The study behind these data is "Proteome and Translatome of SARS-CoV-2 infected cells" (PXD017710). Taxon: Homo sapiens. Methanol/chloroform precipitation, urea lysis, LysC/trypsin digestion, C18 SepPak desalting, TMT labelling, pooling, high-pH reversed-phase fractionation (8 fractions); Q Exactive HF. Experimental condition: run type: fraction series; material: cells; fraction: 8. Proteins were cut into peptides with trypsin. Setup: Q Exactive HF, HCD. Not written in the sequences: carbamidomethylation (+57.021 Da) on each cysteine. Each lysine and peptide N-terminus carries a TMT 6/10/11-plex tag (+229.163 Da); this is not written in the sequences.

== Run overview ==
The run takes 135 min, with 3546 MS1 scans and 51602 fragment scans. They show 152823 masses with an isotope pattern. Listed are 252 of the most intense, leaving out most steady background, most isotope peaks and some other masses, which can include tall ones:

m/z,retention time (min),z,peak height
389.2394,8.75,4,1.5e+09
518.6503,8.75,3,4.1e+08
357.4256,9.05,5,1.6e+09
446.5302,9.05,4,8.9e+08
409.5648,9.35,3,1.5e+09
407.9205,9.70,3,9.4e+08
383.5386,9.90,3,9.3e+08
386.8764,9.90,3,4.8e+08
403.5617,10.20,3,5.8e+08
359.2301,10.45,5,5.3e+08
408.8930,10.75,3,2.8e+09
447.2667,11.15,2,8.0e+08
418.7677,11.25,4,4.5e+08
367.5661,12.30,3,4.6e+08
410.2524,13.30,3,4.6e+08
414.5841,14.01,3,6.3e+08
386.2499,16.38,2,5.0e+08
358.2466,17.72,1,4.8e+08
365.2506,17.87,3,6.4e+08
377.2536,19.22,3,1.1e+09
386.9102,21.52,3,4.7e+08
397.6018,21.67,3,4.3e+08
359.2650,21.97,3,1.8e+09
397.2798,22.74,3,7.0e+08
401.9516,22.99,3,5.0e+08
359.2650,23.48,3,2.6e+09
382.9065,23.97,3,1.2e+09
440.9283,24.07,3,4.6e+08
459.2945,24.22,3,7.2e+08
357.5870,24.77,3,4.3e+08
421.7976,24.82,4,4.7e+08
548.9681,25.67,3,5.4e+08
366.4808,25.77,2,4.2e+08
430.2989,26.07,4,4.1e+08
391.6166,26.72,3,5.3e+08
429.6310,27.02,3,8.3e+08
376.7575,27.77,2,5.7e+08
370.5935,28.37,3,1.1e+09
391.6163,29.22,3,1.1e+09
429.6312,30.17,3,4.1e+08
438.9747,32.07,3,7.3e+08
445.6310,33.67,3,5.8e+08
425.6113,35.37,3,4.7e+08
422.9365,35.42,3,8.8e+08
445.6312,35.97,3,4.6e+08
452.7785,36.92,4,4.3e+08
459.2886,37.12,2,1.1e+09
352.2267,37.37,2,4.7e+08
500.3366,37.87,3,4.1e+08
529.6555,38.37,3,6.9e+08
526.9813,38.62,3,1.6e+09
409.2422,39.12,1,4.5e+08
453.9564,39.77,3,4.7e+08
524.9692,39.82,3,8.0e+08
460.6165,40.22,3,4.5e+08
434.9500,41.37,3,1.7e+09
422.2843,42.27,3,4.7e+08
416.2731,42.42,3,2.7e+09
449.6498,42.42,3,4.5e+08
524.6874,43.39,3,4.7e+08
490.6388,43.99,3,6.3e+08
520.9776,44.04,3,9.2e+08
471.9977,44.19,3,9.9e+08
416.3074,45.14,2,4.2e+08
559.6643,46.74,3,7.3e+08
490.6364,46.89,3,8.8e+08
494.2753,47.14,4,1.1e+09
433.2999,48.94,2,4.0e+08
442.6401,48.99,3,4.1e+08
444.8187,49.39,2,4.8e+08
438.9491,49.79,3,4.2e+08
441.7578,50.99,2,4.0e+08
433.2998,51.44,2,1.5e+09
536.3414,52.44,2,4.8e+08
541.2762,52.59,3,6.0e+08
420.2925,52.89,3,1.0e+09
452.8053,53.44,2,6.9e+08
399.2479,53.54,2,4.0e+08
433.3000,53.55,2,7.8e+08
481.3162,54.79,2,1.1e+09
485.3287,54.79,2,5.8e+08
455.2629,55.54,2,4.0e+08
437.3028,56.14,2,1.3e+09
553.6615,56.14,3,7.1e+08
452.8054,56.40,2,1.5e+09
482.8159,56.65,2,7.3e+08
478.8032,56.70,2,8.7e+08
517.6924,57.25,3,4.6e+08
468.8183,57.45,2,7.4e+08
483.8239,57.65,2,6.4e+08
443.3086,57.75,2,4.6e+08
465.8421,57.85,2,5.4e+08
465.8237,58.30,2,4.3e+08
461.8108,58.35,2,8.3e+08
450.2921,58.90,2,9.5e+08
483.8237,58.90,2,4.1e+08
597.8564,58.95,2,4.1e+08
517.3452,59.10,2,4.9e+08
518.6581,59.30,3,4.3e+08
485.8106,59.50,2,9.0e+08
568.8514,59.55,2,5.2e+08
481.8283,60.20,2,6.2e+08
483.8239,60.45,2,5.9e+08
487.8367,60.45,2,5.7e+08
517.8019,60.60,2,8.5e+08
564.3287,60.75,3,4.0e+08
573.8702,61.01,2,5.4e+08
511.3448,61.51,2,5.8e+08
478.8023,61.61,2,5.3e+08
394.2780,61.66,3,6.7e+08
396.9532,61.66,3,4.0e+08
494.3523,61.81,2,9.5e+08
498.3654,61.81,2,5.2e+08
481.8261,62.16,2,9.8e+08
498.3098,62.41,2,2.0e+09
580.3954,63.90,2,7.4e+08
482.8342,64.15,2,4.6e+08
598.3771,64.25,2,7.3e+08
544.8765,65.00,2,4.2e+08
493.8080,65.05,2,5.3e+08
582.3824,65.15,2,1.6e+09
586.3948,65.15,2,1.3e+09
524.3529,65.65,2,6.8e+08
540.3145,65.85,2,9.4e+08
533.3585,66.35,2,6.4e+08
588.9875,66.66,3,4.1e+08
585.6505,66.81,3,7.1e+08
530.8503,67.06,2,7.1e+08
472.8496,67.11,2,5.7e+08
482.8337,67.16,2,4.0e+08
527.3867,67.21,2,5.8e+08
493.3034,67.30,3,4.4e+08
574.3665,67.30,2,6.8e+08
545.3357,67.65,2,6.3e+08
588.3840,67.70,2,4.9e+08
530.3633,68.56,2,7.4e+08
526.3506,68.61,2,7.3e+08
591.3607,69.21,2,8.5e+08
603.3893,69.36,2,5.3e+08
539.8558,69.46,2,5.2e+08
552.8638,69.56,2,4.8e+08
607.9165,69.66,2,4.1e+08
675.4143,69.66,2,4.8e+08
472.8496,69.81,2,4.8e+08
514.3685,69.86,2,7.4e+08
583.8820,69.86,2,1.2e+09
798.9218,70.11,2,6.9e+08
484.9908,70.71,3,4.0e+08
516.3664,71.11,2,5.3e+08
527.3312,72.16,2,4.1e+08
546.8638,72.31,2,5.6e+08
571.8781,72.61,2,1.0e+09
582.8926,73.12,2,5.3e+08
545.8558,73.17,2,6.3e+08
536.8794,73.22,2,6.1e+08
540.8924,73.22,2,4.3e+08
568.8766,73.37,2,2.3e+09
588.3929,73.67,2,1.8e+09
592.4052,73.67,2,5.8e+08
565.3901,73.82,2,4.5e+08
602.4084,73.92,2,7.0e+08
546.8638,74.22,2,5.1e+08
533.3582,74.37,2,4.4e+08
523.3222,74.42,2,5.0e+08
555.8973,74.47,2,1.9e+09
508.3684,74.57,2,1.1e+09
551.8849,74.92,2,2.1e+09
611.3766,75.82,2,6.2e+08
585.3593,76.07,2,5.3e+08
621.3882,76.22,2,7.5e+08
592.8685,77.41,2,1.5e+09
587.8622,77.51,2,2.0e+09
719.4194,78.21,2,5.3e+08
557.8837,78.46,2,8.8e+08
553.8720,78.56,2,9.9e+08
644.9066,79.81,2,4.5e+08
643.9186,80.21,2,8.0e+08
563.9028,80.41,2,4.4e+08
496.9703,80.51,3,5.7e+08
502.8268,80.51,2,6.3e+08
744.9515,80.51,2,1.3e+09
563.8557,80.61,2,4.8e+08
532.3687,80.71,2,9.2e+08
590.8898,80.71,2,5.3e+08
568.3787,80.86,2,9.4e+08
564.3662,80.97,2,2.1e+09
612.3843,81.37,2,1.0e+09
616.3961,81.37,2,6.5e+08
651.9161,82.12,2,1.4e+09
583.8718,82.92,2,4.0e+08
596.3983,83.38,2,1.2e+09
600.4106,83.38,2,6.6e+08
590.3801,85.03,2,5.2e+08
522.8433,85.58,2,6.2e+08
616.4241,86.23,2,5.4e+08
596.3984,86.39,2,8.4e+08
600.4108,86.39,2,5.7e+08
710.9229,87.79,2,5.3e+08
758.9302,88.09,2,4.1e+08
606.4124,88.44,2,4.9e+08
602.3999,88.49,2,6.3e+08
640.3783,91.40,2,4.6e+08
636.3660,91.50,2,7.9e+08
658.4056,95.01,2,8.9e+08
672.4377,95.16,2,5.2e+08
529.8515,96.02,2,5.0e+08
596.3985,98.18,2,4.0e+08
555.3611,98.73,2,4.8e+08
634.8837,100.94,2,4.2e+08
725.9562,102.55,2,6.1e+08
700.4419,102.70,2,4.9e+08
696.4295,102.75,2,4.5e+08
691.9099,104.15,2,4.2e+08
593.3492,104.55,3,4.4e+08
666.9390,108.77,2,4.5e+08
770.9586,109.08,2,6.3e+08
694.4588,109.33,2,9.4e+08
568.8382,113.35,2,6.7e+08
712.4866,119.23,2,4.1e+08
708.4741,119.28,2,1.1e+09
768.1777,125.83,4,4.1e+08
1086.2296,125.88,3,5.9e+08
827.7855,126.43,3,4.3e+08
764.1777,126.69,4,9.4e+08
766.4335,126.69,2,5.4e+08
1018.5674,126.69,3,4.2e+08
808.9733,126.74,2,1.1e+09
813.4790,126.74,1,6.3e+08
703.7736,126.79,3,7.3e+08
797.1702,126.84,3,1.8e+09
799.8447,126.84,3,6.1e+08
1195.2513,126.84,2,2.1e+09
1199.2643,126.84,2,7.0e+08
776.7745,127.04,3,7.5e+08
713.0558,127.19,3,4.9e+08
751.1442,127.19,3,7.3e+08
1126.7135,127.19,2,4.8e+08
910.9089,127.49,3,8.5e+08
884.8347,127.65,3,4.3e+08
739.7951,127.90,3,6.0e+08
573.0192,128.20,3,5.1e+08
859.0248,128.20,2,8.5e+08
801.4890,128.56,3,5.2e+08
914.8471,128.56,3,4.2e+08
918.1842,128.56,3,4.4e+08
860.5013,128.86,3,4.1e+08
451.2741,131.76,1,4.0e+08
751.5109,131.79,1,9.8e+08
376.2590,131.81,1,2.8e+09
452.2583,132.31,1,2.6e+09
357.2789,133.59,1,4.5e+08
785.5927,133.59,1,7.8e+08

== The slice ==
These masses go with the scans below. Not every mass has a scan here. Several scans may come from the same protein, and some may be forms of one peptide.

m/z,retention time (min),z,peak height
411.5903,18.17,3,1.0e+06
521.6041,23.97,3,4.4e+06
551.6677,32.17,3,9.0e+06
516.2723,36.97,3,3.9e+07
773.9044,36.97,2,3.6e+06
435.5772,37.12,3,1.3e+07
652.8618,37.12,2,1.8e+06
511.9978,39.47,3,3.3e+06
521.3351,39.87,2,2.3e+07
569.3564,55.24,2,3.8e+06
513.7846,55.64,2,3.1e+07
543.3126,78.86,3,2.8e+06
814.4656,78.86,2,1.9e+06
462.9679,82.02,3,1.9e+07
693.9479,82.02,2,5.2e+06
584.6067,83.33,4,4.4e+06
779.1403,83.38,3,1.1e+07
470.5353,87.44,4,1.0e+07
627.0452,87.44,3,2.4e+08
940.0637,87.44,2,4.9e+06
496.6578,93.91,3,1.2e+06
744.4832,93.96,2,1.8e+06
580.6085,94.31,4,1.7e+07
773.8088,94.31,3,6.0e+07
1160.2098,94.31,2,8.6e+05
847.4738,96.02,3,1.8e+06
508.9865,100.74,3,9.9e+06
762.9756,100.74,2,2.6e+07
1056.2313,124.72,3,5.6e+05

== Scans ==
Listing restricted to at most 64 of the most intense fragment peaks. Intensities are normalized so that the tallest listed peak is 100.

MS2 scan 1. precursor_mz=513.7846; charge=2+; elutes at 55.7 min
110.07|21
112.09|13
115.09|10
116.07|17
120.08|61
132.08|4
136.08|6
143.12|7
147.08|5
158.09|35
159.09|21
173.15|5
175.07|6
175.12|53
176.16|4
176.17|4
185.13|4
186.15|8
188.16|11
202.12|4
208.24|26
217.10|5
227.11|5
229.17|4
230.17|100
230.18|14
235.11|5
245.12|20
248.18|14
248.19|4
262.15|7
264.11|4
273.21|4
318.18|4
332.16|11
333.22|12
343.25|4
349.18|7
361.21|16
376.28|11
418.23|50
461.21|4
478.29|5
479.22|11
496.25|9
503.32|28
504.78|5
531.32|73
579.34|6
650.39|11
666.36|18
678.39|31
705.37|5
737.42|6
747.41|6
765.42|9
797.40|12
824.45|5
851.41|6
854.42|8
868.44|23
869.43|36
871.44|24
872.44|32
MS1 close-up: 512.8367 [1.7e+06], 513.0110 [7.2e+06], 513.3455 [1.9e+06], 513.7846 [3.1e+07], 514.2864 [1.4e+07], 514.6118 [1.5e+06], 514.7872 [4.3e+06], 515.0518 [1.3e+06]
Annotated peaks: Imm-R-NH3 at 112.09, Imm-F at 120.08, internal SS-CO at 147.08, y1-NH3 at 158.09, internal SS at 175.07, y1 at 175.12, internal FS-H2O at 217.10, cleaved tag at 230.17, internal FS at 235.11, y2-NH3 at 245.12, y2 at 262.15, internal GIF at 318.18, y3-NH3 at 332.16, a1 at 333.22, y3 at 349.18, b1 at 361.21, b2 at 418.23, y4-NH3 at 479.22, y4 at 496.25, a3 at 503.32, prec-H2O++ at 504.78, b3 at 531.32, a4 at 650.39, y6 at 666.36, b4 at 678.39, a5 at 737.42, b5-H2O at 747.41, b5 at 765.42
Assignment: MGIFSSR
Posterior probability: 99%
Source protein: Dolichyl-phosphate beta-glucosyltransferase (ALG5, Q9Y673)

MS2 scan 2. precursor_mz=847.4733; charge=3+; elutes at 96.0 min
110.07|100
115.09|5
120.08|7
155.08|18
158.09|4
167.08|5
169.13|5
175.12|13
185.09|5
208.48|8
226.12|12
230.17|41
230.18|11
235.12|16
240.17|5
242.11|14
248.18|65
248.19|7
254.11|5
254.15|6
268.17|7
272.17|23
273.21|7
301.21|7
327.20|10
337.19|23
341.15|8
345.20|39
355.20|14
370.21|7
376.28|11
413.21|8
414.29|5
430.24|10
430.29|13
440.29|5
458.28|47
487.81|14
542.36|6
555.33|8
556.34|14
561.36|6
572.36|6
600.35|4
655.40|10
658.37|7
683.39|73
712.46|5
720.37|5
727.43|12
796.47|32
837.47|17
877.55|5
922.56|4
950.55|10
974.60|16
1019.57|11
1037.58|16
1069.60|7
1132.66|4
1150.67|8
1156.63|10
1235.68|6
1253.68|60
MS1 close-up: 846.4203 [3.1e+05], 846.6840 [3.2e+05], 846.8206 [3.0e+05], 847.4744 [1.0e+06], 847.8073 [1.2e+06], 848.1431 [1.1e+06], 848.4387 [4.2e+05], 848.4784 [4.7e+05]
Annotated peaks: Imm-H at 110.07, internal PG at 155.08, y1-NH3 at 158.09, internal PS-H2O at 167.08, y1 at 175.12, internal PS at 185.09, internal PQ at 226.12, cleaved tag at 230.17, internal HP at 235.12, internal PVG at 254.15, internal PGL at 268.17, b1 at 345.20, internal PGLS at 355.20, y4-NH3 at 413.21, y4 at 430.24, a2 at 430.29, b2 at 458.28, b3 at 555.33, y6 at 600.35, a4 at 655.40, b4 at 683.39, y8 at 796.47, b6 at 837.47, a7 at 922.56, b7 at 950.55, b8-H2O at 1019.57, b8 at 1037.58, y11 at 1069.60, b9-H2O at 1132.66, b9 at 1150.67, y12 at 1156.63, y13-H2O at 1235.68, y13 at 1253.68
Assignment: DIPQPGLSLHPSSSVPVGLPTGR
Posterior probability: 99%
Source protein: Rho guanine nucleotide exchange factor 28 (ARHGEF28, Q8N1W1)

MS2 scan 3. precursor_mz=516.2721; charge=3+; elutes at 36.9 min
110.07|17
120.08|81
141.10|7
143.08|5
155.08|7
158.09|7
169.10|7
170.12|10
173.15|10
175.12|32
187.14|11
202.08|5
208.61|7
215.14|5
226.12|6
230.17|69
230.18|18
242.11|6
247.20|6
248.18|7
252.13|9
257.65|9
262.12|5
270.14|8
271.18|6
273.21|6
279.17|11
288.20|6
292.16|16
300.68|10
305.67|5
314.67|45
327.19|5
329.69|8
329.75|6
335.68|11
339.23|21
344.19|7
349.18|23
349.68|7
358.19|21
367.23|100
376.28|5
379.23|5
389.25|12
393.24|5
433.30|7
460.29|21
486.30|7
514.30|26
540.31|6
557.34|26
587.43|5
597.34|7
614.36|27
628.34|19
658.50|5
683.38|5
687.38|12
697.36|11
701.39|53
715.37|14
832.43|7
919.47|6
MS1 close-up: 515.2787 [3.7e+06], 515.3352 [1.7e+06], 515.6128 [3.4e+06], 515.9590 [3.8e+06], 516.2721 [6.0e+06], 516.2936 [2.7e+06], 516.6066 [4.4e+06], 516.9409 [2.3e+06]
Annotated peaks: Imm-H at 110.07, Imm-F at 120.08, internal PA-CO at 141.10, internal GP at 155.08, y1-NH3 at 158.09, internal PA at 169.10, y1 at 175.12, internal TL-CO at 187.14, internal NS at 202.08, internal TL at 215.14, internal GPA at 226.12, cleaved tag at 230.17, internal SGP at 242.11, internal PAT-H2O at 252.13, b2++ at 257.65, internal FN at 262.12, internal PAT at 270.14, y2-NH3 at 271.18, y5++ at 279.17, y2 at 288.20, b3-H2O++ at 305.67, b3++ at 314.67, a1 at 339.23, b4-H2O++ at 349.18, b4-NH3++ at 349.68, b4++ at 358.19, b1 at 367.23, y3 at 389.25, y4 at 460.29, a2 at 486.30, b2 at 514.30, y5-NH3 at 540.31, y5 at 557.34, y6-NH3 at 597.34, y6 at 614.36, b3 at 628.34, y7-H2O at 683.38, a4 at 687.38, b4-H2O at 697.36, y7 at 701.39, b4 at 715.37, y8 at 832.43, y9 at 919.47
Assignment: HFNSMSGPATLR
Posterior probability: 99%
Source protein: Acyl-coenzyme A thioesterase 9, mitochondrial (ACOT9, Q9Y305)

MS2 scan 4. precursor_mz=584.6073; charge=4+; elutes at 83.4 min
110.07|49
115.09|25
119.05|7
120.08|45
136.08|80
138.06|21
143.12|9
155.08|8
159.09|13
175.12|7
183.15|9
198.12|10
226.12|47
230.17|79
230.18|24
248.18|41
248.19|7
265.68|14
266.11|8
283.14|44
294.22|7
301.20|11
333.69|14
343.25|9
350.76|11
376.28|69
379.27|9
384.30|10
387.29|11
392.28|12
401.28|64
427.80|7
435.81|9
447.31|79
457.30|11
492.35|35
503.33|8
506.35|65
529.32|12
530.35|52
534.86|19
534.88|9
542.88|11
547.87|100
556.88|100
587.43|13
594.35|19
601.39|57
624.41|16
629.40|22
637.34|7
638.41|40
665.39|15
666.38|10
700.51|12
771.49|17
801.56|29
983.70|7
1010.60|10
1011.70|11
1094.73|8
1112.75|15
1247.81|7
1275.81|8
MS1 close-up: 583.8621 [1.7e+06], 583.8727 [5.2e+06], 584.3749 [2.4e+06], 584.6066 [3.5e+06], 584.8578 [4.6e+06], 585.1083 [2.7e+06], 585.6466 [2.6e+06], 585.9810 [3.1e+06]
Annotated peaks: Imm-Y at 136.08, internal PQ-CO at 198.12, internal PQ at 226.12, cleaved tag at 230.17, internal PQG at 283.14, b1++ at 294.22, b2++ at 350.76, y1 at 376.28, b3-H2O++ at 392.28, b3++ at 401.28, y2 at 447.31, b5++ at 506.35, y3-CH4SO at 530.35, b6-H2O++ at 547.87, b6++ at 556.88, b1 at 587.43, y3 at 594.35, y4-CH4SO at 601.39, b7-H2O++ at 629.40, b7++ at 638.41, y4 at 665.39, b2 at 700.51, y6-CH4SO at 771.49, b3 at 801.56, a5 at 983.70, b5 at 1011.70, b6-H2O at 1094.73, b6 at 1112.75, a7 at 1247.81, b7 at 1275.81
Assignment: KLTPITYPQGLAM[+15.9949]AK
Posterior probability: 99%
Source protein: Ras-related C3 botulinum toxin substrate 1 (RAC1, P63000)

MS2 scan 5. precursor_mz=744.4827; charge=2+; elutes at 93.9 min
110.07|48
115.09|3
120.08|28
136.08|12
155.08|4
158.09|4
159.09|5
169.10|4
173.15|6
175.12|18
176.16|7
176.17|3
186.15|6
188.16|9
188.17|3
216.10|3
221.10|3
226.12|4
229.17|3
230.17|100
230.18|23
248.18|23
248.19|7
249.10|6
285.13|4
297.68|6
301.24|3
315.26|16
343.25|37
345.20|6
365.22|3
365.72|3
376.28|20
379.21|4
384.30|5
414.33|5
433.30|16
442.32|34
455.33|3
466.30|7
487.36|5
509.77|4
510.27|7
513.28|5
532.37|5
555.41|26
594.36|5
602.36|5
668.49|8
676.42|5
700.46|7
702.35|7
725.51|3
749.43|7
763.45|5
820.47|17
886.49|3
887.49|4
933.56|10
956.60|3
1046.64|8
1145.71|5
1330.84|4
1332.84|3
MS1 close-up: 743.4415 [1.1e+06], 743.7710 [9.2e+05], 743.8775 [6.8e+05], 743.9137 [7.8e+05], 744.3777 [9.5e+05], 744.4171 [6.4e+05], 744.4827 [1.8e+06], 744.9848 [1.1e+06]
Annotated peaks: cleaved tag at 230.17, a1 at 315.26, b1 at 343.25, y1 at 376.28, a2 at 414.33, y2 at 433.30, b2 at 442.32, y3 at 532.37, b3 at 555.41, b4 at 668.49, y5 at 676.42, b5 at 725.51, y6 at 763.45, y7 at 820.47, y8 at 933.56, b8 at 956.60, y9 at 1046.64, y10 at 1145.71
Assignment: LVLLGSGSVGK
Posterior probability: 99%
Source protein: Ras-related protein Rab-17 (RAB17, Q9H0T7)

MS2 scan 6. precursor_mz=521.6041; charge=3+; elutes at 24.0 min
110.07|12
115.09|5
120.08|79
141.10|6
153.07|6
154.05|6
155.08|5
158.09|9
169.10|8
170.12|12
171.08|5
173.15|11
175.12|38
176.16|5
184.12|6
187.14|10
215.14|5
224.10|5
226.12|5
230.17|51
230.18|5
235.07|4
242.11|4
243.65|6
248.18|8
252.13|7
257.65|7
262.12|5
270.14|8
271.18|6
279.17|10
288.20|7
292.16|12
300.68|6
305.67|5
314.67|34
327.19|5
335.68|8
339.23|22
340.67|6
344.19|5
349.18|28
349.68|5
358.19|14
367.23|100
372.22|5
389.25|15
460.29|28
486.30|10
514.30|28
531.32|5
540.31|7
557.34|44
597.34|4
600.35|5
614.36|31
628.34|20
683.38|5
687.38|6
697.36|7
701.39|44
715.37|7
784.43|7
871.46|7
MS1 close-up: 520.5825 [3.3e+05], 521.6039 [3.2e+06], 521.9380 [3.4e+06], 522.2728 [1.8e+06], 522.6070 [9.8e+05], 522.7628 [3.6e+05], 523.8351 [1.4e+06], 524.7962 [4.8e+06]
Compared with scan 3, the neutral mass is about 16.00 Da heavier. Recurring here: that scan's y1, y2, y3, y4, y5, y5++, y6 and y7.
Annotated peaks: Imm-H at 110.07, Imm-F at 120.08, internal PA-CO at 141.10, internal GP at 155.08, y1-NH3 at 158.09, internal PA at 169.10, y1 at 175.12, b1++ at 184.12, internal TL-CO at 187.14, internal TL at 215.14, internal SGP-H2O at 224.10, internal GPA at 226.12, cleaved tag at 230.17, internal SM[+15.9949] at 235.07, internal SGP at 242.11, internal PAT-H2O at 252.13, b2++ at 257.65, internal FN at 262.12, internal PAT at 270.14, y2-NH3 at 271.18, y5++ at 279.17, y2 at 288.20, b3-H2O++ at 305.67, b3++ at 314.67, a1 at 339.23, b4-H2O++ at 349.18, b4-NH3++ at 349.68, b4++ at 358.19, b1 at 367.23, y3-NH3 at 372.22, y3 at 389.25, y4 at 460.29, a2 at 486.30, b2 at 514.30, y5-NH3 at 540.31, y5 at 557.34, y6-NH3 at 597.34, a3 at 600.35, y6 at 614.36, b3 at 628.34, y7-H2O at 683.38, a4 at 687.38, b4-H2O at 697.36, y7 at 701.39, b4 at 715.37, y8-CH4SO at 784.43, y9-CH4SO at 871.46
Assignment: HFNSM[+15.9949]SGPATLR
Posterior probability: 99%
Source protein: Acyl-coenzyme A thioesterase 9, mitochondrial (ACOT9, Q9Y305)

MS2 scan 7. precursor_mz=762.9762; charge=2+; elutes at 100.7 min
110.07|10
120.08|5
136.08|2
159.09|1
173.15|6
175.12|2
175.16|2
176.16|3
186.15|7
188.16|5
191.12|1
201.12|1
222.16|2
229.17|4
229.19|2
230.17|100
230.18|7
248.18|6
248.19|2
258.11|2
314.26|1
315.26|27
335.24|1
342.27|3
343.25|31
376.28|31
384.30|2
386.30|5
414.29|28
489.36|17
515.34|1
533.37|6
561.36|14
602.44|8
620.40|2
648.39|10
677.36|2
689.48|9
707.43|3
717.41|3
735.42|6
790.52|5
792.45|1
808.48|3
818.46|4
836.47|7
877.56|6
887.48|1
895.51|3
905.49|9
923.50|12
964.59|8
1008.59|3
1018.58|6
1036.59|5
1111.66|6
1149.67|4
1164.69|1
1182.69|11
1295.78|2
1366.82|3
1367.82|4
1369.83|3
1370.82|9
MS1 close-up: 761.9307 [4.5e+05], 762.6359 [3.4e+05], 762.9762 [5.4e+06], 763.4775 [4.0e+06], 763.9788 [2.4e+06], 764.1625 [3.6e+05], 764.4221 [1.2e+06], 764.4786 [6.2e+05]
Annotated peaks: Imm-F at 120.08, internal SL at 201.12, cleaved tag at 230.17, a1 at 315.26, b1 at 343.25, y1 at 376.28, a2 at 386.30, b2 at 414.29, y2 at 489.36, a3 at 533.37, b3 at 561.36, y3 at 602.44, a4 at 620.40, b4 at 648.39, y4 at 689.48, a5 at 707.43, b5-H2O at 717.41, b5 at 735.42, y5 at 790.52, a6 at 808.48, b6-H2O at 818.46, b6 at 836.47, y6 at 877.56, a7 at 895.51, b7-H2O at 905.49, b7 at 923.50, y7 at 964.59, a8 at 1008.59, b8-H2O at 1018.58, b8 at 1036.59, y8 at 1111.66, b9 at 1149.67, y9-H2O at 1164.69, y9 at 1182.69
Assignment: IAFSSTSLLK
Posterior probability: 99%
Source protein: Acyl-coenzyme A thioesterase 9, mitochondrial (ACOT9, Q9Y305)

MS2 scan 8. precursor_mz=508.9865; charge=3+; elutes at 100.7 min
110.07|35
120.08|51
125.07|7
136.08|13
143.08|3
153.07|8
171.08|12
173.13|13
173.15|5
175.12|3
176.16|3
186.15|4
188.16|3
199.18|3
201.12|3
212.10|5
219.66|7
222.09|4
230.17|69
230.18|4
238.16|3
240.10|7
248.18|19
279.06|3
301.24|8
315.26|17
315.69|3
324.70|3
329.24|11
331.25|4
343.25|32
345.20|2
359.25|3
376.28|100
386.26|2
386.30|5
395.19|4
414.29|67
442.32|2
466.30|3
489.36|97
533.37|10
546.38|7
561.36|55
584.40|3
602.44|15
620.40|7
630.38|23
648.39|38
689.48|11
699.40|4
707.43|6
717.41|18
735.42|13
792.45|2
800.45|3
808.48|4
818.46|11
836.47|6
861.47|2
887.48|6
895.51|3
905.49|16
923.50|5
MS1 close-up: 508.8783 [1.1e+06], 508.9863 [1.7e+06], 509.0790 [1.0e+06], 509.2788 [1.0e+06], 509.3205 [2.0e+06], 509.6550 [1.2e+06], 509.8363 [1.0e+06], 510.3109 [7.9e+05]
Same neutral mass as scan 7, at another charge and at about the same time. The peaks in common include that scan's b4, b5, b6, b7, y1, y2, y3 and y4.
Annotated peaks: Imm-F at 120.08, internal SL-CO at 173.13, internal SL at 201.12, cleaved tag at 230.17, a1 at 315.26, b1 at 343.25, y1-NH3 at 359.25, y1 at 376.28, a2 at 386.30, b2 at 414.29, y2 at 489.36, a3 at 533.37, b3 at 561.36, y3 at 602.44, a4 at 620.40, b4-H2O at 630.38, b4 at 648.39, y4 at 689.48, a5 at 707.43, b5-H2O at 717.41, b5 at 735.42, a6 at 808.48, b6-H2O at 818.46, b6 at 836.47, a7 at 895.51, b7-H2O at 905.49, b7 at 923.50
Assignment: IAFSSTSLLK
Posterior probability: 99%
Source protein: Acyl-coenzyme A thioesterase 9, mitochondrial (ACOT9, Q9Y305)

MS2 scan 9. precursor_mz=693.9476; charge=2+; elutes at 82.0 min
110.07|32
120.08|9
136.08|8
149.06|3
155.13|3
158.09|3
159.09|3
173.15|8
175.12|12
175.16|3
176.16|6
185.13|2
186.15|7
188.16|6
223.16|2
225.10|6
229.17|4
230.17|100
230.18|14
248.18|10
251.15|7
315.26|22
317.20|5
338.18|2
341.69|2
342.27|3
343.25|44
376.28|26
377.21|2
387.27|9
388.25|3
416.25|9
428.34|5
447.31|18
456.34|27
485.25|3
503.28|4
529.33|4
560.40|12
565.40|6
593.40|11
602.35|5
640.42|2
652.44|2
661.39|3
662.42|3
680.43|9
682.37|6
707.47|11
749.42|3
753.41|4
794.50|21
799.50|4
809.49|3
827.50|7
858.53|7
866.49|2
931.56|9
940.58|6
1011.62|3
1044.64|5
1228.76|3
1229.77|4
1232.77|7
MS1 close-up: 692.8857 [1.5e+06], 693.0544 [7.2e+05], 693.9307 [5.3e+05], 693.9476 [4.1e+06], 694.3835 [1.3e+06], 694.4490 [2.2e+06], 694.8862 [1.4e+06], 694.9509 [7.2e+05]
Annotated peaks: Imm-H at 110.07, Imm-F at 120.08, internal LA at 185.13, internal LH-CO at 223.16, internal HS at 225.10, cleaved tag at 230.17, internal LH at 251.15, a1 at 315.26, internal LHS at 338.18, b1 at 343.25, y1 at 376.28, a2 at 428.34, y2 at 447.31, b2 at 456.34, internal LHSF at 485.25, y3 at 560.40, a3 at 565.40, b3 at 593.40, a4 at 652.44, b4-H2O at 662.42, b4 at 680.43, y4 at 707.47, y5 at 794.50, a5 at 799.50, b5-H2O at 809.49, b5 at 827.50, y6 at 931.56, b6 at 940.58, b7 at 1011.62, y7 at 1044.64
Assignment: LLHSFLAK
Posterior probability: 99%
Source protein: Acyl-coenzyme A thioesterase 9, mitochondrial (ACOT9, Q9Y305)

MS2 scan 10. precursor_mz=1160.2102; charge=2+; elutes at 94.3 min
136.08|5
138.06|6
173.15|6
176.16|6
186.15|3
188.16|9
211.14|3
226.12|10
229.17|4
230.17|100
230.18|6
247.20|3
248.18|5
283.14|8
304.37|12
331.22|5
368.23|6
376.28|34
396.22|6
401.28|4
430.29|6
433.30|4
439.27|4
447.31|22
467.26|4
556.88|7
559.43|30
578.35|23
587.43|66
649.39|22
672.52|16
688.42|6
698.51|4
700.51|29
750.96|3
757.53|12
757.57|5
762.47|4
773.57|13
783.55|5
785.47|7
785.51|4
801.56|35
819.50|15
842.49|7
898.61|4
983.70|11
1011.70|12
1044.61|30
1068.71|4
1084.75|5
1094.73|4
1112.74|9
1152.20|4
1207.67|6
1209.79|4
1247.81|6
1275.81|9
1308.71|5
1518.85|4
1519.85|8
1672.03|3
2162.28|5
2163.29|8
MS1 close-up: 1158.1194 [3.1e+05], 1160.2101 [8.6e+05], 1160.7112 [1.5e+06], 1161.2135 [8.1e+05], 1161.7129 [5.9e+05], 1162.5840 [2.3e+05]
Compared with scan 4, this peptide measures about 15.99 Da lighter. The peaks in common include scan 4's b1, b2, b3, b5, b6, b7, y1 and y2. Shifted by that mass: that scan's y3 to 578.35, y4 to 649.39.
Annotated peaks: Imm-Y at 136.08, internal PI at 211.14, internal PQ at 226.12, cleaved tag at 230.17, internal PQG at 283.14, y1 at 376.28, internal PQGL at 396.22, y2-NH3 at 430.29, y2 at 447.31, internal PQGLA at 467.26, a1 at 559.43, y3 at 578.35, b1 at 587.43, y4 at 649.39, a2 at 672.52, b2 at 700.51, b9++ at 750.96, y5 at 762.47, a3 at 773.57, b3-H2O at 783.55, b3 at 801.56, y6 at 819.50, b4 at 898.61, a5 at 983.70, b5 at 1011.70, y8 at 1044.61, a6 at 1084.75, b6-H2O at 1094.73, b6 at 1112.74, y9 at 1207.67, a7 at 1247.81, b7 at 1275.81, y10 at 1308.71, y12 at 1518.85
Assignment: KLTPITYPQGLAMAK
Posterior probability: 99%
Source protein: Ras-related C3 botulinum toxin substrate 1 (RAC1, P63000)

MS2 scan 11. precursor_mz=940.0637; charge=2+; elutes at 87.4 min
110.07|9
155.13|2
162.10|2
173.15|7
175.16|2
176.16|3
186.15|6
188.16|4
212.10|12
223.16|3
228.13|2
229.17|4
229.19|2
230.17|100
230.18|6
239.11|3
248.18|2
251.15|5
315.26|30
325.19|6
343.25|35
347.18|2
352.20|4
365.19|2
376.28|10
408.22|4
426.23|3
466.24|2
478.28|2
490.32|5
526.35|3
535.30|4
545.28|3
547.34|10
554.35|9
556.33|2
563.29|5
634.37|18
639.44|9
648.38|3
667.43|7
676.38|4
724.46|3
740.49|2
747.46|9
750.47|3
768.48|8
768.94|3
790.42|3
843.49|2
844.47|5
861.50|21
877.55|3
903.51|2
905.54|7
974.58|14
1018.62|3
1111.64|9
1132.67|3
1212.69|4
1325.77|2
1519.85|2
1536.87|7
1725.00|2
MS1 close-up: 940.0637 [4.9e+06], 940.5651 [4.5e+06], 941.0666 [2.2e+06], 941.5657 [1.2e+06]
Annotated peaks: Imm-H at 110.07, internal PN at 212.10, internal HL-CO at 223.16, internal NL at 228.13, cleaved tag at 230.17, internal TH at 239.11, internal HL at 251.15, a1 at 315.26, internal PNL at 325.19, b1 at 343.25, internal LTH at 352.20, internal HLN at 365.19, y1 at 376.28, internal PNLT at 426.23, internal NLTH at 466.24, internal HLNL at 478.28, y2 at 490.32, a3 at 526.35, y3 at 547.34, b3 at 554.35, y8++ at 556.33, internal PNLTH at 563.29, y4 at 634.37, a4 at 639.44, b4 at 667.43, internal PNLTHL at 676.38, a5 at 740.49, y5 at 747.46, b5-H2O at 750.47, b5 at 768.48, y12++ at 768.94, y6-H2O at 843.49, y6-NH3 at 844.47, y6 at 861.50, a6 at 877.55, b6 at 905.54, y7 at 974.58, b7 at 1018.62, y8 at 1111.64, b8 at 1132.67, y9 at 1212.69, y10 at 1325.77, y12-NH3 at 1519.85, y12 at 1536.87
Assignment: LPNLTHLNLSGNK
Posterior probability: 99%
Source protein: Acidic leucine-rich nuclear phosphoprotein 32 family member B (ANP32B, Q92688)

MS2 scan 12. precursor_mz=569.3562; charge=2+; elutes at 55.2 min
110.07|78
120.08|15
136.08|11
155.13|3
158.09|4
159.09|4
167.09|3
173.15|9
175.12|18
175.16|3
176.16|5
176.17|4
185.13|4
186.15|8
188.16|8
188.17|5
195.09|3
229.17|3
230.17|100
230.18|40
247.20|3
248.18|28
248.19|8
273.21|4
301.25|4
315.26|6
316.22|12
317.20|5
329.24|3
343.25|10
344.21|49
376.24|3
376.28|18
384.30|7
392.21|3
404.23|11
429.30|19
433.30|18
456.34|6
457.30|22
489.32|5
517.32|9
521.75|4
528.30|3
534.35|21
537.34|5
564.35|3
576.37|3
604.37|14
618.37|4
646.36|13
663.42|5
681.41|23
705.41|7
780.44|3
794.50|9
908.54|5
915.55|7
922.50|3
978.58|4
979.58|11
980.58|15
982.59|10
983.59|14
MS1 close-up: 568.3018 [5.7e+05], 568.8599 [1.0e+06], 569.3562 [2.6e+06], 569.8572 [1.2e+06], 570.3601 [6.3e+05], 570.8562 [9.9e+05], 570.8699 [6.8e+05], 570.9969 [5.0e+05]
Annotated peaks: nothing assigned
Assignment: not identified

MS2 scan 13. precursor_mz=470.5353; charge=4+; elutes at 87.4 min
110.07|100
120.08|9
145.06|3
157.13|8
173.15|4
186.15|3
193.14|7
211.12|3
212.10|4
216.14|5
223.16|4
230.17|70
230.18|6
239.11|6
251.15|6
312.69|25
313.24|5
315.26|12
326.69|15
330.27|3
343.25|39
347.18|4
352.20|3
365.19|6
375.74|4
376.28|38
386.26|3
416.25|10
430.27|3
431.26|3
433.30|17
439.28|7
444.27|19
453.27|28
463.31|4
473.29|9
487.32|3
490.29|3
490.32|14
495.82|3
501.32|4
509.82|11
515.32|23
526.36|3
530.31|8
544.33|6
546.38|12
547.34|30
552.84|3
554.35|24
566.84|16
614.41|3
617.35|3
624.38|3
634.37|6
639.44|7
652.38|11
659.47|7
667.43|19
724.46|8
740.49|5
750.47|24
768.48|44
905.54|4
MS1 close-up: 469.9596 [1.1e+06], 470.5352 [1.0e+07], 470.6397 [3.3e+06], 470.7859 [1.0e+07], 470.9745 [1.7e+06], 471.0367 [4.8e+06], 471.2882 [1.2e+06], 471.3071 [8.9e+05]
Same neutral mass as scan 11, in a different charge state and at about the same time. Shared peaks include scan 11's b3, b4, b5, b6, y1, y2, y3 and y4.
Annotated peaks: Imm-H at 110.07, internal SG at 145.06, internal TH-CO at 211.12, internal PN at 212.10, internal HL-CO at 223.16, cleaved tag at 230.17, internal TH at 239.11, internal HL at 251.15, a1 at 315.26, b1 at 343.25, internal LTH at 352.20, internal HLN at 365.19, y1 at 376.28, b6-H2O++ at 444.27, b6++ at 453.27, y2-NH3 at 473.29, y2 at 490.32, b7++ at 509.82, a3 at 526.36, y3-NH3 at 530.31, y3 at 547.34, b3 at 554.35, b8++ at 566.84, y4-NH3 at 617.35, y4 at 634.37, a4 at 639.44, b4 at 667.43, a5 at 740.49, b5-H2O at 750.47, b5 at 768.48, b6 at 905.54
Assignment: LPNLTHLNLSGNK
Posterior probability: 99%
Source protein: Acidic leucine-rich nuclear phosphoprotein 32 family member B (ANP32B, Q92688)

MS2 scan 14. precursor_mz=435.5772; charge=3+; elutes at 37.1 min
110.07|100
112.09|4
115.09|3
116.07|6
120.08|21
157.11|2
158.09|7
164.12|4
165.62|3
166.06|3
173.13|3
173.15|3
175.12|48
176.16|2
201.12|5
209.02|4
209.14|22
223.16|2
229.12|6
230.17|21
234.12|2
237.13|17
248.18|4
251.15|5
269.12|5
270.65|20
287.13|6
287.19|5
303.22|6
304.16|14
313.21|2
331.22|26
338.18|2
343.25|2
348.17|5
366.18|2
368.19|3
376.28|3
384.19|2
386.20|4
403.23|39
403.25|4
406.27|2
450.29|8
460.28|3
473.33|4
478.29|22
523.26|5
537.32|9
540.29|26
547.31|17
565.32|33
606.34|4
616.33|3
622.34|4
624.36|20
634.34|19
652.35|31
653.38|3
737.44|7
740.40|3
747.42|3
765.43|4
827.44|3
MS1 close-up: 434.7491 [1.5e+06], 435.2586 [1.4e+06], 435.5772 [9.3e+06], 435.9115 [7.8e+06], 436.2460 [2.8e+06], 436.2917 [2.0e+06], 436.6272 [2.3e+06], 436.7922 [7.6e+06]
Annotated peaks: Imm-H at 110.07, Imm-R-NH3 at 112.09, Imm-F at 120.08, y1-H2O at 157.11, y1-NH3 at 158.09, internal SL-CO at 173.13, y1 at 175.12, internal SL at 201.12, internal HV-CO at 209.14, internal LH-CO at 223.16, internal VE at 229.12, cleaved tag at 230.17, internal HV at 237.13, internal LH at 251.15, y4++ at 270.65, y2-NH3 at 287.13, a1 at 303.22, y2 at 304.16, b1 at 331.22, internal SLH at 338.18, internal HVE-H2O at 348.17, internal HVE at 366.18, y3-NH3 at 386.20, y3 at 403.23, a2 at 450.29, b2-H2O at 460.28, b2 at 478.29, y4-NH3 at 523.26, a3 at 537.32, y4 at 540.29, b3-H2O at 547.31, b3 at 565.32, a4 at 624.36, b4-H2O at 634.34, b4 at 652.35, y5 at 653.38, a5 at 737.44, y6 at 740.40, b5-H2O at 747.42, b5 at 765.43, y7 at 827.44
Assignment: TFSSLHVER
Posterior probability: 99%
Source protein: Dolichyl-phosphate beta-glucosyltransferase (ALG5, Q9Y673)

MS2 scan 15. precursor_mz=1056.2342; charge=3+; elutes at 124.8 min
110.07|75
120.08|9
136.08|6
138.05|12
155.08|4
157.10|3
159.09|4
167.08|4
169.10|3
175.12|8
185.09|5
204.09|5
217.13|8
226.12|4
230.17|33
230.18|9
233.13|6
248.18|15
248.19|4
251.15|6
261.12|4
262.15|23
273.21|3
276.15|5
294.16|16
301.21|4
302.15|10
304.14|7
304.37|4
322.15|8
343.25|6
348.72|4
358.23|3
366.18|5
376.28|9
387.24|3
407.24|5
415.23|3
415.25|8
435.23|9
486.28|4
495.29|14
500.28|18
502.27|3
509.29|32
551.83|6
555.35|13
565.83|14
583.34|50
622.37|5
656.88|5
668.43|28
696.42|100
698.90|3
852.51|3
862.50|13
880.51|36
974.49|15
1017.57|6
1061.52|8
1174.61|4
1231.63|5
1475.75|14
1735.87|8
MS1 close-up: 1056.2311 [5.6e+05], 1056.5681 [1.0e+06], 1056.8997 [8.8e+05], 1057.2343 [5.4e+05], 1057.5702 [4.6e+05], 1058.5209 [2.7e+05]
Annotated peaks: Imm-H at 110.07, Imm-F at 120.08, Imm-Y at 136.08, internal GP at 155.08, internal PS-CO at 157.10, internal PS-H2O at 167.08, internal PA at 169.10, y1 at 175.12, internal PS at 185.09, internal GPA at 226.12, cleaved tag at 230.17, internal PY-CO at 233.13, internal HL at 251.15, internal PY at 261.12, y2 at 262.15, a1 at 273.21, b1 at 301.21, internal PFG at 302.15, internal PSH-H2O at 304.14, internal PSH at 322.15, b2 at 358.23, internal PFGL at 415.23, b3 at 415.25, internal IPSH at 435.23, b9-H2O++ at 500.28, internal PFGLS at 502.27, b9++ at 509.29, a5 at 555.35, b10++ at 565.83, b5 at 583.34, b11++ at 622.37, b12-H2O++ at 656.88, a6 at 668.43, b6 at 696.42, a8 at 852.51, b8-H2O at 862.50, b8 at 880.51, y9 at 974.49, b9 at 1017.57, y10 at 1061.52, y11 at 1174.61, y12 at 1231.63, y14 at 1475.75, y16 at 1735.87
Assignment: AGGPAIPSHLLSTPYPFGLSPSSVVQDSR
Posterior probability: 99%
Source protein: Genetic suppressor element 1 (GSE1, Q14687)

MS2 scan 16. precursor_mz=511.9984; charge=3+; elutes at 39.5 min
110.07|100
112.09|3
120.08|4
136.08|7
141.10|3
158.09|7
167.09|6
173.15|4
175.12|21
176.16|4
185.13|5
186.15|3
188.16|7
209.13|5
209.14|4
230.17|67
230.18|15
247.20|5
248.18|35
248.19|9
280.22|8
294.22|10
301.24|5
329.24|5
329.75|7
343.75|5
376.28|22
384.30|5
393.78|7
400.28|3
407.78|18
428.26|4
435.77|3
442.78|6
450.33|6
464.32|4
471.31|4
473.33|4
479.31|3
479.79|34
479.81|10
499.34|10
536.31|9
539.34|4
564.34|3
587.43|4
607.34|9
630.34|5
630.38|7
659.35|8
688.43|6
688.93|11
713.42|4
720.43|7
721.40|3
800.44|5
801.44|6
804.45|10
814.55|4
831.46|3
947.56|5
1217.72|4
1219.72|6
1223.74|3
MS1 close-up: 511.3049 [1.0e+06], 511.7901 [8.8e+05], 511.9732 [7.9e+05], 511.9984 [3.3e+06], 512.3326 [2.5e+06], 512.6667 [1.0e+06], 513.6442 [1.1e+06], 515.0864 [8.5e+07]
Annotated peaks: cleaved tag at 230.17, b1++ at 294.22, b2++ at 343.75, y1 at 376.28, b3++ at 407.78, b4++ at 464.32, y2 at 536.31, b1 at 587.43, y3 at 607.34, y4 at 720.43, b3 at 814.55, y5-NH3 at 831.46, y6 at 947.56
Assignment: KVQLACK
Posterior probability: 99%
Source protein: TATA element modulatory factor (TMF1, P82094)

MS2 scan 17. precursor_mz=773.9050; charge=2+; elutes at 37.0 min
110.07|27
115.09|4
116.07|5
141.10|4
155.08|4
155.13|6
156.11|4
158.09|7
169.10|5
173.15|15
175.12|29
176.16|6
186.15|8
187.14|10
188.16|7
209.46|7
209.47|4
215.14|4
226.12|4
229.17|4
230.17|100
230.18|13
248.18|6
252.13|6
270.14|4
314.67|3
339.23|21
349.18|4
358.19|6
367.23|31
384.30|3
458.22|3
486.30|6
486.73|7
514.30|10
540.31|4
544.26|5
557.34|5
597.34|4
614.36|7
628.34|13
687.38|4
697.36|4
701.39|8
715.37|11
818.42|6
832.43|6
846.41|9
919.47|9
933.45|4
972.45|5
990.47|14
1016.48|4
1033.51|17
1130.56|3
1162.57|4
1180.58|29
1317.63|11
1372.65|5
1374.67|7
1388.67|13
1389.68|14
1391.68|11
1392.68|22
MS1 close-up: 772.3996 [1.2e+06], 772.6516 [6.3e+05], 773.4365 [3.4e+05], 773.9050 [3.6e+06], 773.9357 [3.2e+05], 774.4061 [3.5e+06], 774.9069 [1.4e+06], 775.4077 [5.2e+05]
The same neutral mass as scan 3, at another charge and at about the same time. Recurring here: scan 3's b3, b4, y1, y5, y6, y7, y8 and y9.
Annotated peaks: Imm-H at 110.07, internal PA-CO at 141.10, internal GP at 155.08, y1-NH3 at 158.09, internal PA at 169.10, y1 at 175.12, internal TL-CO at 187.14, internal TL at 215.14, internal GPA at 226.12, cleaved tag at 230.17, internal PAT-H2O at 252.13, internal PAT at 270.14, a1 at 339.23, b1 at 367.23, b6-H2O++ at 458.22, a2 at 486.30, b7-H2O++ at 486.73, b2 at 514.30, y5-NH3 at 540.31, b8++ at 544.26, y5 at 557.34, y6-NH3 at 597.34, y6 at 614.36, b3 at 628.34, a4 at 687.38, b4-H2O at 697.36, y7 at 701.39, b4 at 715.37, a5 at 818.42, y8 at 832.43, b5 at 846.41, y9 at 919.47, b6 at 933.45, b7-H2O at 972.45, b7 at 990.47, y10-NH3 at 1016.48, y10 at 1033.51, y11-H2O at 1162.57, y11 at 1180.58
Assignment: HFNSMSGPATLR
Posterior probability: 99%
Source protein: Acyl-coenzyme A thioesterase 9, mitochondrial (ACOT9, Q9Y305)

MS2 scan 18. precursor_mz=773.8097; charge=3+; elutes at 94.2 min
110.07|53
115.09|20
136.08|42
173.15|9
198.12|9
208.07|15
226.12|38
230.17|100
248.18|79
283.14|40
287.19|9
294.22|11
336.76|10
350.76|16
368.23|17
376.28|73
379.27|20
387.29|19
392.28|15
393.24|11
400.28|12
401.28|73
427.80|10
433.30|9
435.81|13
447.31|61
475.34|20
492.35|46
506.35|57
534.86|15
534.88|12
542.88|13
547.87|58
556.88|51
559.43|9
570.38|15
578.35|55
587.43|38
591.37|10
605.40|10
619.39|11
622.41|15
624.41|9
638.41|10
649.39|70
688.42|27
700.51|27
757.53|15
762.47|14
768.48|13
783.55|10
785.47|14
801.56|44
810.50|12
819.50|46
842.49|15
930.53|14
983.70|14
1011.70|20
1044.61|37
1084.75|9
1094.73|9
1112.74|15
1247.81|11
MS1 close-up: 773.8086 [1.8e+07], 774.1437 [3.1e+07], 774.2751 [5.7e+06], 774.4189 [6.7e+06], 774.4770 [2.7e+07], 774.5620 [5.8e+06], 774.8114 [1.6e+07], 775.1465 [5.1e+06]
Same neutral mass as scan 10, in a different charge state and at about the same time. Shared peaks include scan 10's b6, y1, y2, y3, y4, y5, y6 and y8.
Annotated peaks: Imm-Y at 136.08, internal PQ-CO at 198.12, internal PQ at 226.12, cleaved tag at 230.17, internal PQG at 283.14, b1++ at 294.22, b2++ at 350.76, y1 at 376.28, b3-H2O++ at 392.28, b3++ at 401.28, y2 at 447.31, b5++ at 506.35, b6-H2O++ at 547.87, b6++ at 556.88, a1 at 559.43, y3 at 578.35, b1 at 587.43, b7++ at 638.41, y4 at 649.39, b2 at 700.51, y5 at 762.47, b3-H2O at 783.55, b3 at 801.56, y6 at 819.50, y7-NH3 at 930.53, a5 at 983.70, b5 at 1011.70, y8 at 1044.61, a6 at 1084.75, b6-H2O at 1094.73, b6 at 1112.74
Assignment: KLTPITYPQGLAMAK
Posterior probability: 99%
Source protein: Ras-related C3 botulinum toxin substrate 1 (RAC1, P63000)

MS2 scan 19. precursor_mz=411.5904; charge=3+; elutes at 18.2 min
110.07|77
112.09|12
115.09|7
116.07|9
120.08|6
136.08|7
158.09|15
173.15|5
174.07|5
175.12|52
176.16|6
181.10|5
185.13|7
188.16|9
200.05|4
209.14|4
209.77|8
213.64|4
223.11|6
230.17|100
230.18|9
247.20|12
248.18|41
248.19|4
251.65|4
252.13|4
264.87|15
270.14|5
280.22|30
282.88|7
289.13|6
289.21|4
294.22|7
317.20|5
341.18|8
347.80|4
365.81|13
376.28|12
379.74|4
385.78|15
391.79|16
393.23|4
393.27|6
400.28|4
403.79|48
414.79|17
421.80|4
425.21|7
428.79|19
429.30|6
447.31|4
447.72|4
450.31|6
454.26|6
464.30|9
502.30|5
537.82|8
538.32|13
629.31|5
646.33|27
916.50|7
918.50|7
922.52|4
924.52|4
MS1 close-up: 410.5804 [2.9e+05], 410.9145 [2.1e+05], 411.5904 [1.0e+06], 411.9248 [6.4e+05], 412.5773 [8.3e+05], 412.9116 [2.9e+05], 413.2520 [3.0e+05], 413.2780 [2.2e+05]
Annotated peaks: Imm-R-NH3 at 112.09, y1-NH3 at 158.09, y1 at 175.12, cleaved tag at 230.17, y2-NH3 at 289.13, b1++ at 294.22, b3++ at 393.27, b4++ at 428.79, b5++ at 464.30, y6-NH3 at 629.31, y6 at 646.33
Assignment: KPTAAMR
Posterior probability: 99%
Source protein: Gigaxonin (GAN, Q9H2C0)

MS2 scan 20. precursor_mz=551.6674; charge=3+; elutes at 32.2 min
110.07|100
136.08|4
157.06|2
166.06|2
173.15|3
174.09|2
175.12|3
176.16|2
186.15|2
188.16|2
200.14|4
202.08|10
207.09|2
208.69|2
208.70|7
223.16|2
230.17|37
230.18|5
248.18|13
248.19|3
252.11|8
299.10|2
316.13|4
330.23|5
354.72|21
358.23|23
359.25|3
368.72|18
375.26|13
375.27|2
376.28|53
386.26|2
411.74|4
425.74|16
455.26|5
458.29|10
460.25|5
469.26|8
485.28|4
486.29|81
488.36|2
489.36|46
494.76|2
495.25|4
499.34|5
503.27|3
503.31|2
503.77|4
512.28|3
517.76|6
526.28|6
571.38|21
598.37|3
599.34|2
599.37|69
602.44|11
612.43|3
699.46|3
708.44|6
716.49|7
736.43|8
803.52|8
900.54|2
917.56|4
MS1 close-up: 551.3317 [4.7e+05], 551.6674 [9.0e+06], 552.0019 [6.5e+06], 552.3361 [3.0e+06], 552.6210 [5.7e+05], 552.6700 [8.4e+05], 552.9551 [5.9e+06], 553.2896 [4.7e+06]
Annotated peaks: Imm-H at 110.07, internal NS-CO at 174.09, internal NS at 202.08, cleaved tag at 230.17, internal HN at 252.11, internal NSN at 316.13, a1 at 330.23, b1 at 358.23, y1-NH3 at 359.25, b4++ at 368.72, y1 at 376.28, b5++ at 425.74, a2 at 458.29, b6-H2O++ at 460.25, b6++ at 469.26, b2 at 486.29, y2 at 489.36, b7-NH3++ at 517.76, b7++ at 526.28, a3 at 571.38, b3 at 599.37, y3 at 602.44, y4-NH3 at 699.46, a4 at 708.44, y4 at 716.49, b4 at 736.43, y5 at 803.52, y6-NH3 at 900.54, y6 at 917.56
Assignment: QQLHNSNIIK
Posterior probability: 99%
Source protein: TATA element modulatory factor (TMF1, P82094)

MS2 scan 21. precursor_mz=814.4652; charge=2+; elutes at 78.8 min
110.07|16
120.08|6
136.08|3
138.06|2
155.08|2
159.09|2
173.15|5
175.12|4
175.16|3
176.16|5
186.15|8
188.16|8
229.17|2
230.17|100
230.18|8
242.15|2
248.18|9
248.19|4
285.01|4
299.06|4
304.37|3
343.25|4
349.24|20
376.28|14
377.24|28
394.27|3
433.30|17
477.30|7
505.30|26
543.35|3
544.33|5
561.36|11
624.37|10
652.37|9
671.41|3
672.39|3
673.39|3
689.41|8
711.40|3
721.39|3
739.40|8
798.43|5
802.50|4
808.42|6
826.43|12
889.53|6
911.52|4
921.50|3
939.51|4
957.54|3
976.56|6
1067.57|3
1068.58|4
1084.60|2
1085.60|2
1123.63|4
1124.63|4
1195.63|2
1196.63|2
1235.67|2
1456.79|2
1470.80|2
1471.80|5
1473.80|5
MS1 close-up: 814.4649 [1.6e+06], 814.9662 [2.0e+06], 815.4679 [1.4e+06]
Annotated peaks: Imm-F at 120.08, cleaved tag at 230.17, internal LQ at 242.15, a1 at 349.24, y1 at 376.28, b1 at 377.24, y2 at 433.30, a2 at 477.30, b2 at 505.30, y3-H2O at 543.35, y3-NH3 at 544.33, y3 at 561.36, a3 at 624.37, b3 at 652.37, y4-H2O at 671.41, y4-NH3 at 672.39, y4 at 689.41, a4 at 711.40, b4-H2O at 721.39, b4 at 739.40, a5 at 798.43, y5 at 802.50, b5-H2O at 808.42, b5 at 826.43, y6 at 889.53, a6 at 911.52, b6-H2O at 921.50, b6 at 939.51, y7 at 976.56, b7 at 1067.57, b7 iso1 at 1068.58, y8 at 1123.63, y8 iso1 at 1124.63, b8 at 1195.63, b8 iso1 at 1196.63
Assignment: FQFSSLQQGK
Posterior probability: 99%
Source protein: Major facilitator superfamily domain-containing protein 10 (MFSD10, Q14728)

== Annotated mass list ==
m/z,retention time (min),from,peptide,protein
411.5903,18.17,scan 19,KPTAAMR,GAN
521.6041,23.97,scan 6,HFNSM[+15.9949]SGPATLR,ACOT9
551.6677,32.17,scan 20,QQLHNSNIIK,TMF1
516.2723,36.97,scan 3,HFNSMSGPATLR,ACOT9
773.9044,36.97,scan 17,HFNSMSGPATLR,ACOT9
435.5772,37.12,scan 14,TFSSLHVER,ALG5
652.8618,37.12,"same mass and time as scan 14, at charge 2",TFSSLHVER,ALG5
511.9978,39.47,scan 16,KVQLACK,TMF1
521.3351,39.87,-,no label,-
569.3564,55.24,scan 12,no label,-
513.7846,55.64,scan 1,MGIFSSR,ALG5
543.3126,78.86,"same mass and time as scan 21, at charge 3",FQFSSLQQGK,MFSD10
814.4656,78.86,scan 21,FQFSSLQQGK,MFSD10
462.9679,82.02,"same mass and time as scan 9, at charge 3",LLHSFLAK,ACOT9
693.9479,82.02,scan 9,LLHSFLAK,ACOT9
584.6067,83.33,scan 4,KLTPITYPQGLAM[+15.9949]AK,RAC1
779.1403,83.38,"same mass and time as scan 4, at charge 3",KLTPITYPQGLAM[+15.9949]AK,RAC1
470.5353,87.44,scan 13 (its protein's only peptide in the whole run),LPNLTHLNLSGNK,ANP32B (rests on one peptide)
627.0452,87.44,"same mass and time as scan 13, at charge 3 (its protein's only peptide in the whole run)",LPNLTHLNLSGNK,ANP32B (rests on one peptide)
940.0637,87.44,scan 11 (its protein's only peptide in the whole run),LPNLTHLNLSGNK,ANP32B (rests on one peptide)
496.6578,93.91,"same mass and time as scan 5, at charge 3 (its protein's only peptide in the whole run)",LVLLGSGSVGK,RAB17 (rests on one peptide)
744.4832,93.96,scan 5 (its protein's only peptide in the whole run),LVLLGSGSVGK,RAB17 (rests on one peptide)
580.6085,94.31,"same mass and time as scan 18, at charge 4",KLTPITYPQGLAMAK,RAC1
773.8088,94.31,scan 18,KLTPITYPQGLAMAK,RAC1
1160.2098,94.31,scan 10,KLTPITYPQGLAMAK,RAC1
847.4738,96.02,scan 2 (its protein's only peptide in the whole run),DIPQPGLSLHPSSSVPVGLPTGR,ARHGEF28 (rests on one peptide)
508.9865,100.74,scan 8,IAFSSTSLLK,ACOT9
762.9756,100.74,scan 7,IAFSSTSLLK,ACOT9
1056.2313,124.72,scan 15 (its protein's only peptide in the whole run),AGGPAIPSHLLSTPYPFGLSPSSVVQDSR,GSE1 (rests on one peptide)

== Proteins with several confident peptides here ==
- Scans 1 and 14: 2 peptides of Dolichyl-phosphate beta-glucosyltransferase (ALG5, Q9Y673). These scans cover residues 149-155 and 249-257 of its 324 residues.
- Scans 3, 6, 7, 8, 9 and 17: 3 peptides of Acyl-coenzyme A thioesterase 9, mitochondrial (ACOT9, Q9Y305). These scans cover residues 66-73, 241-250 and 421-432 of its 439 residues.
- Scans 16 and 20: 2 peptides of TATA element modulatory factor (TMF1, P82094). These scans cover residues 513-519 and 568-577 of its 1093 residues.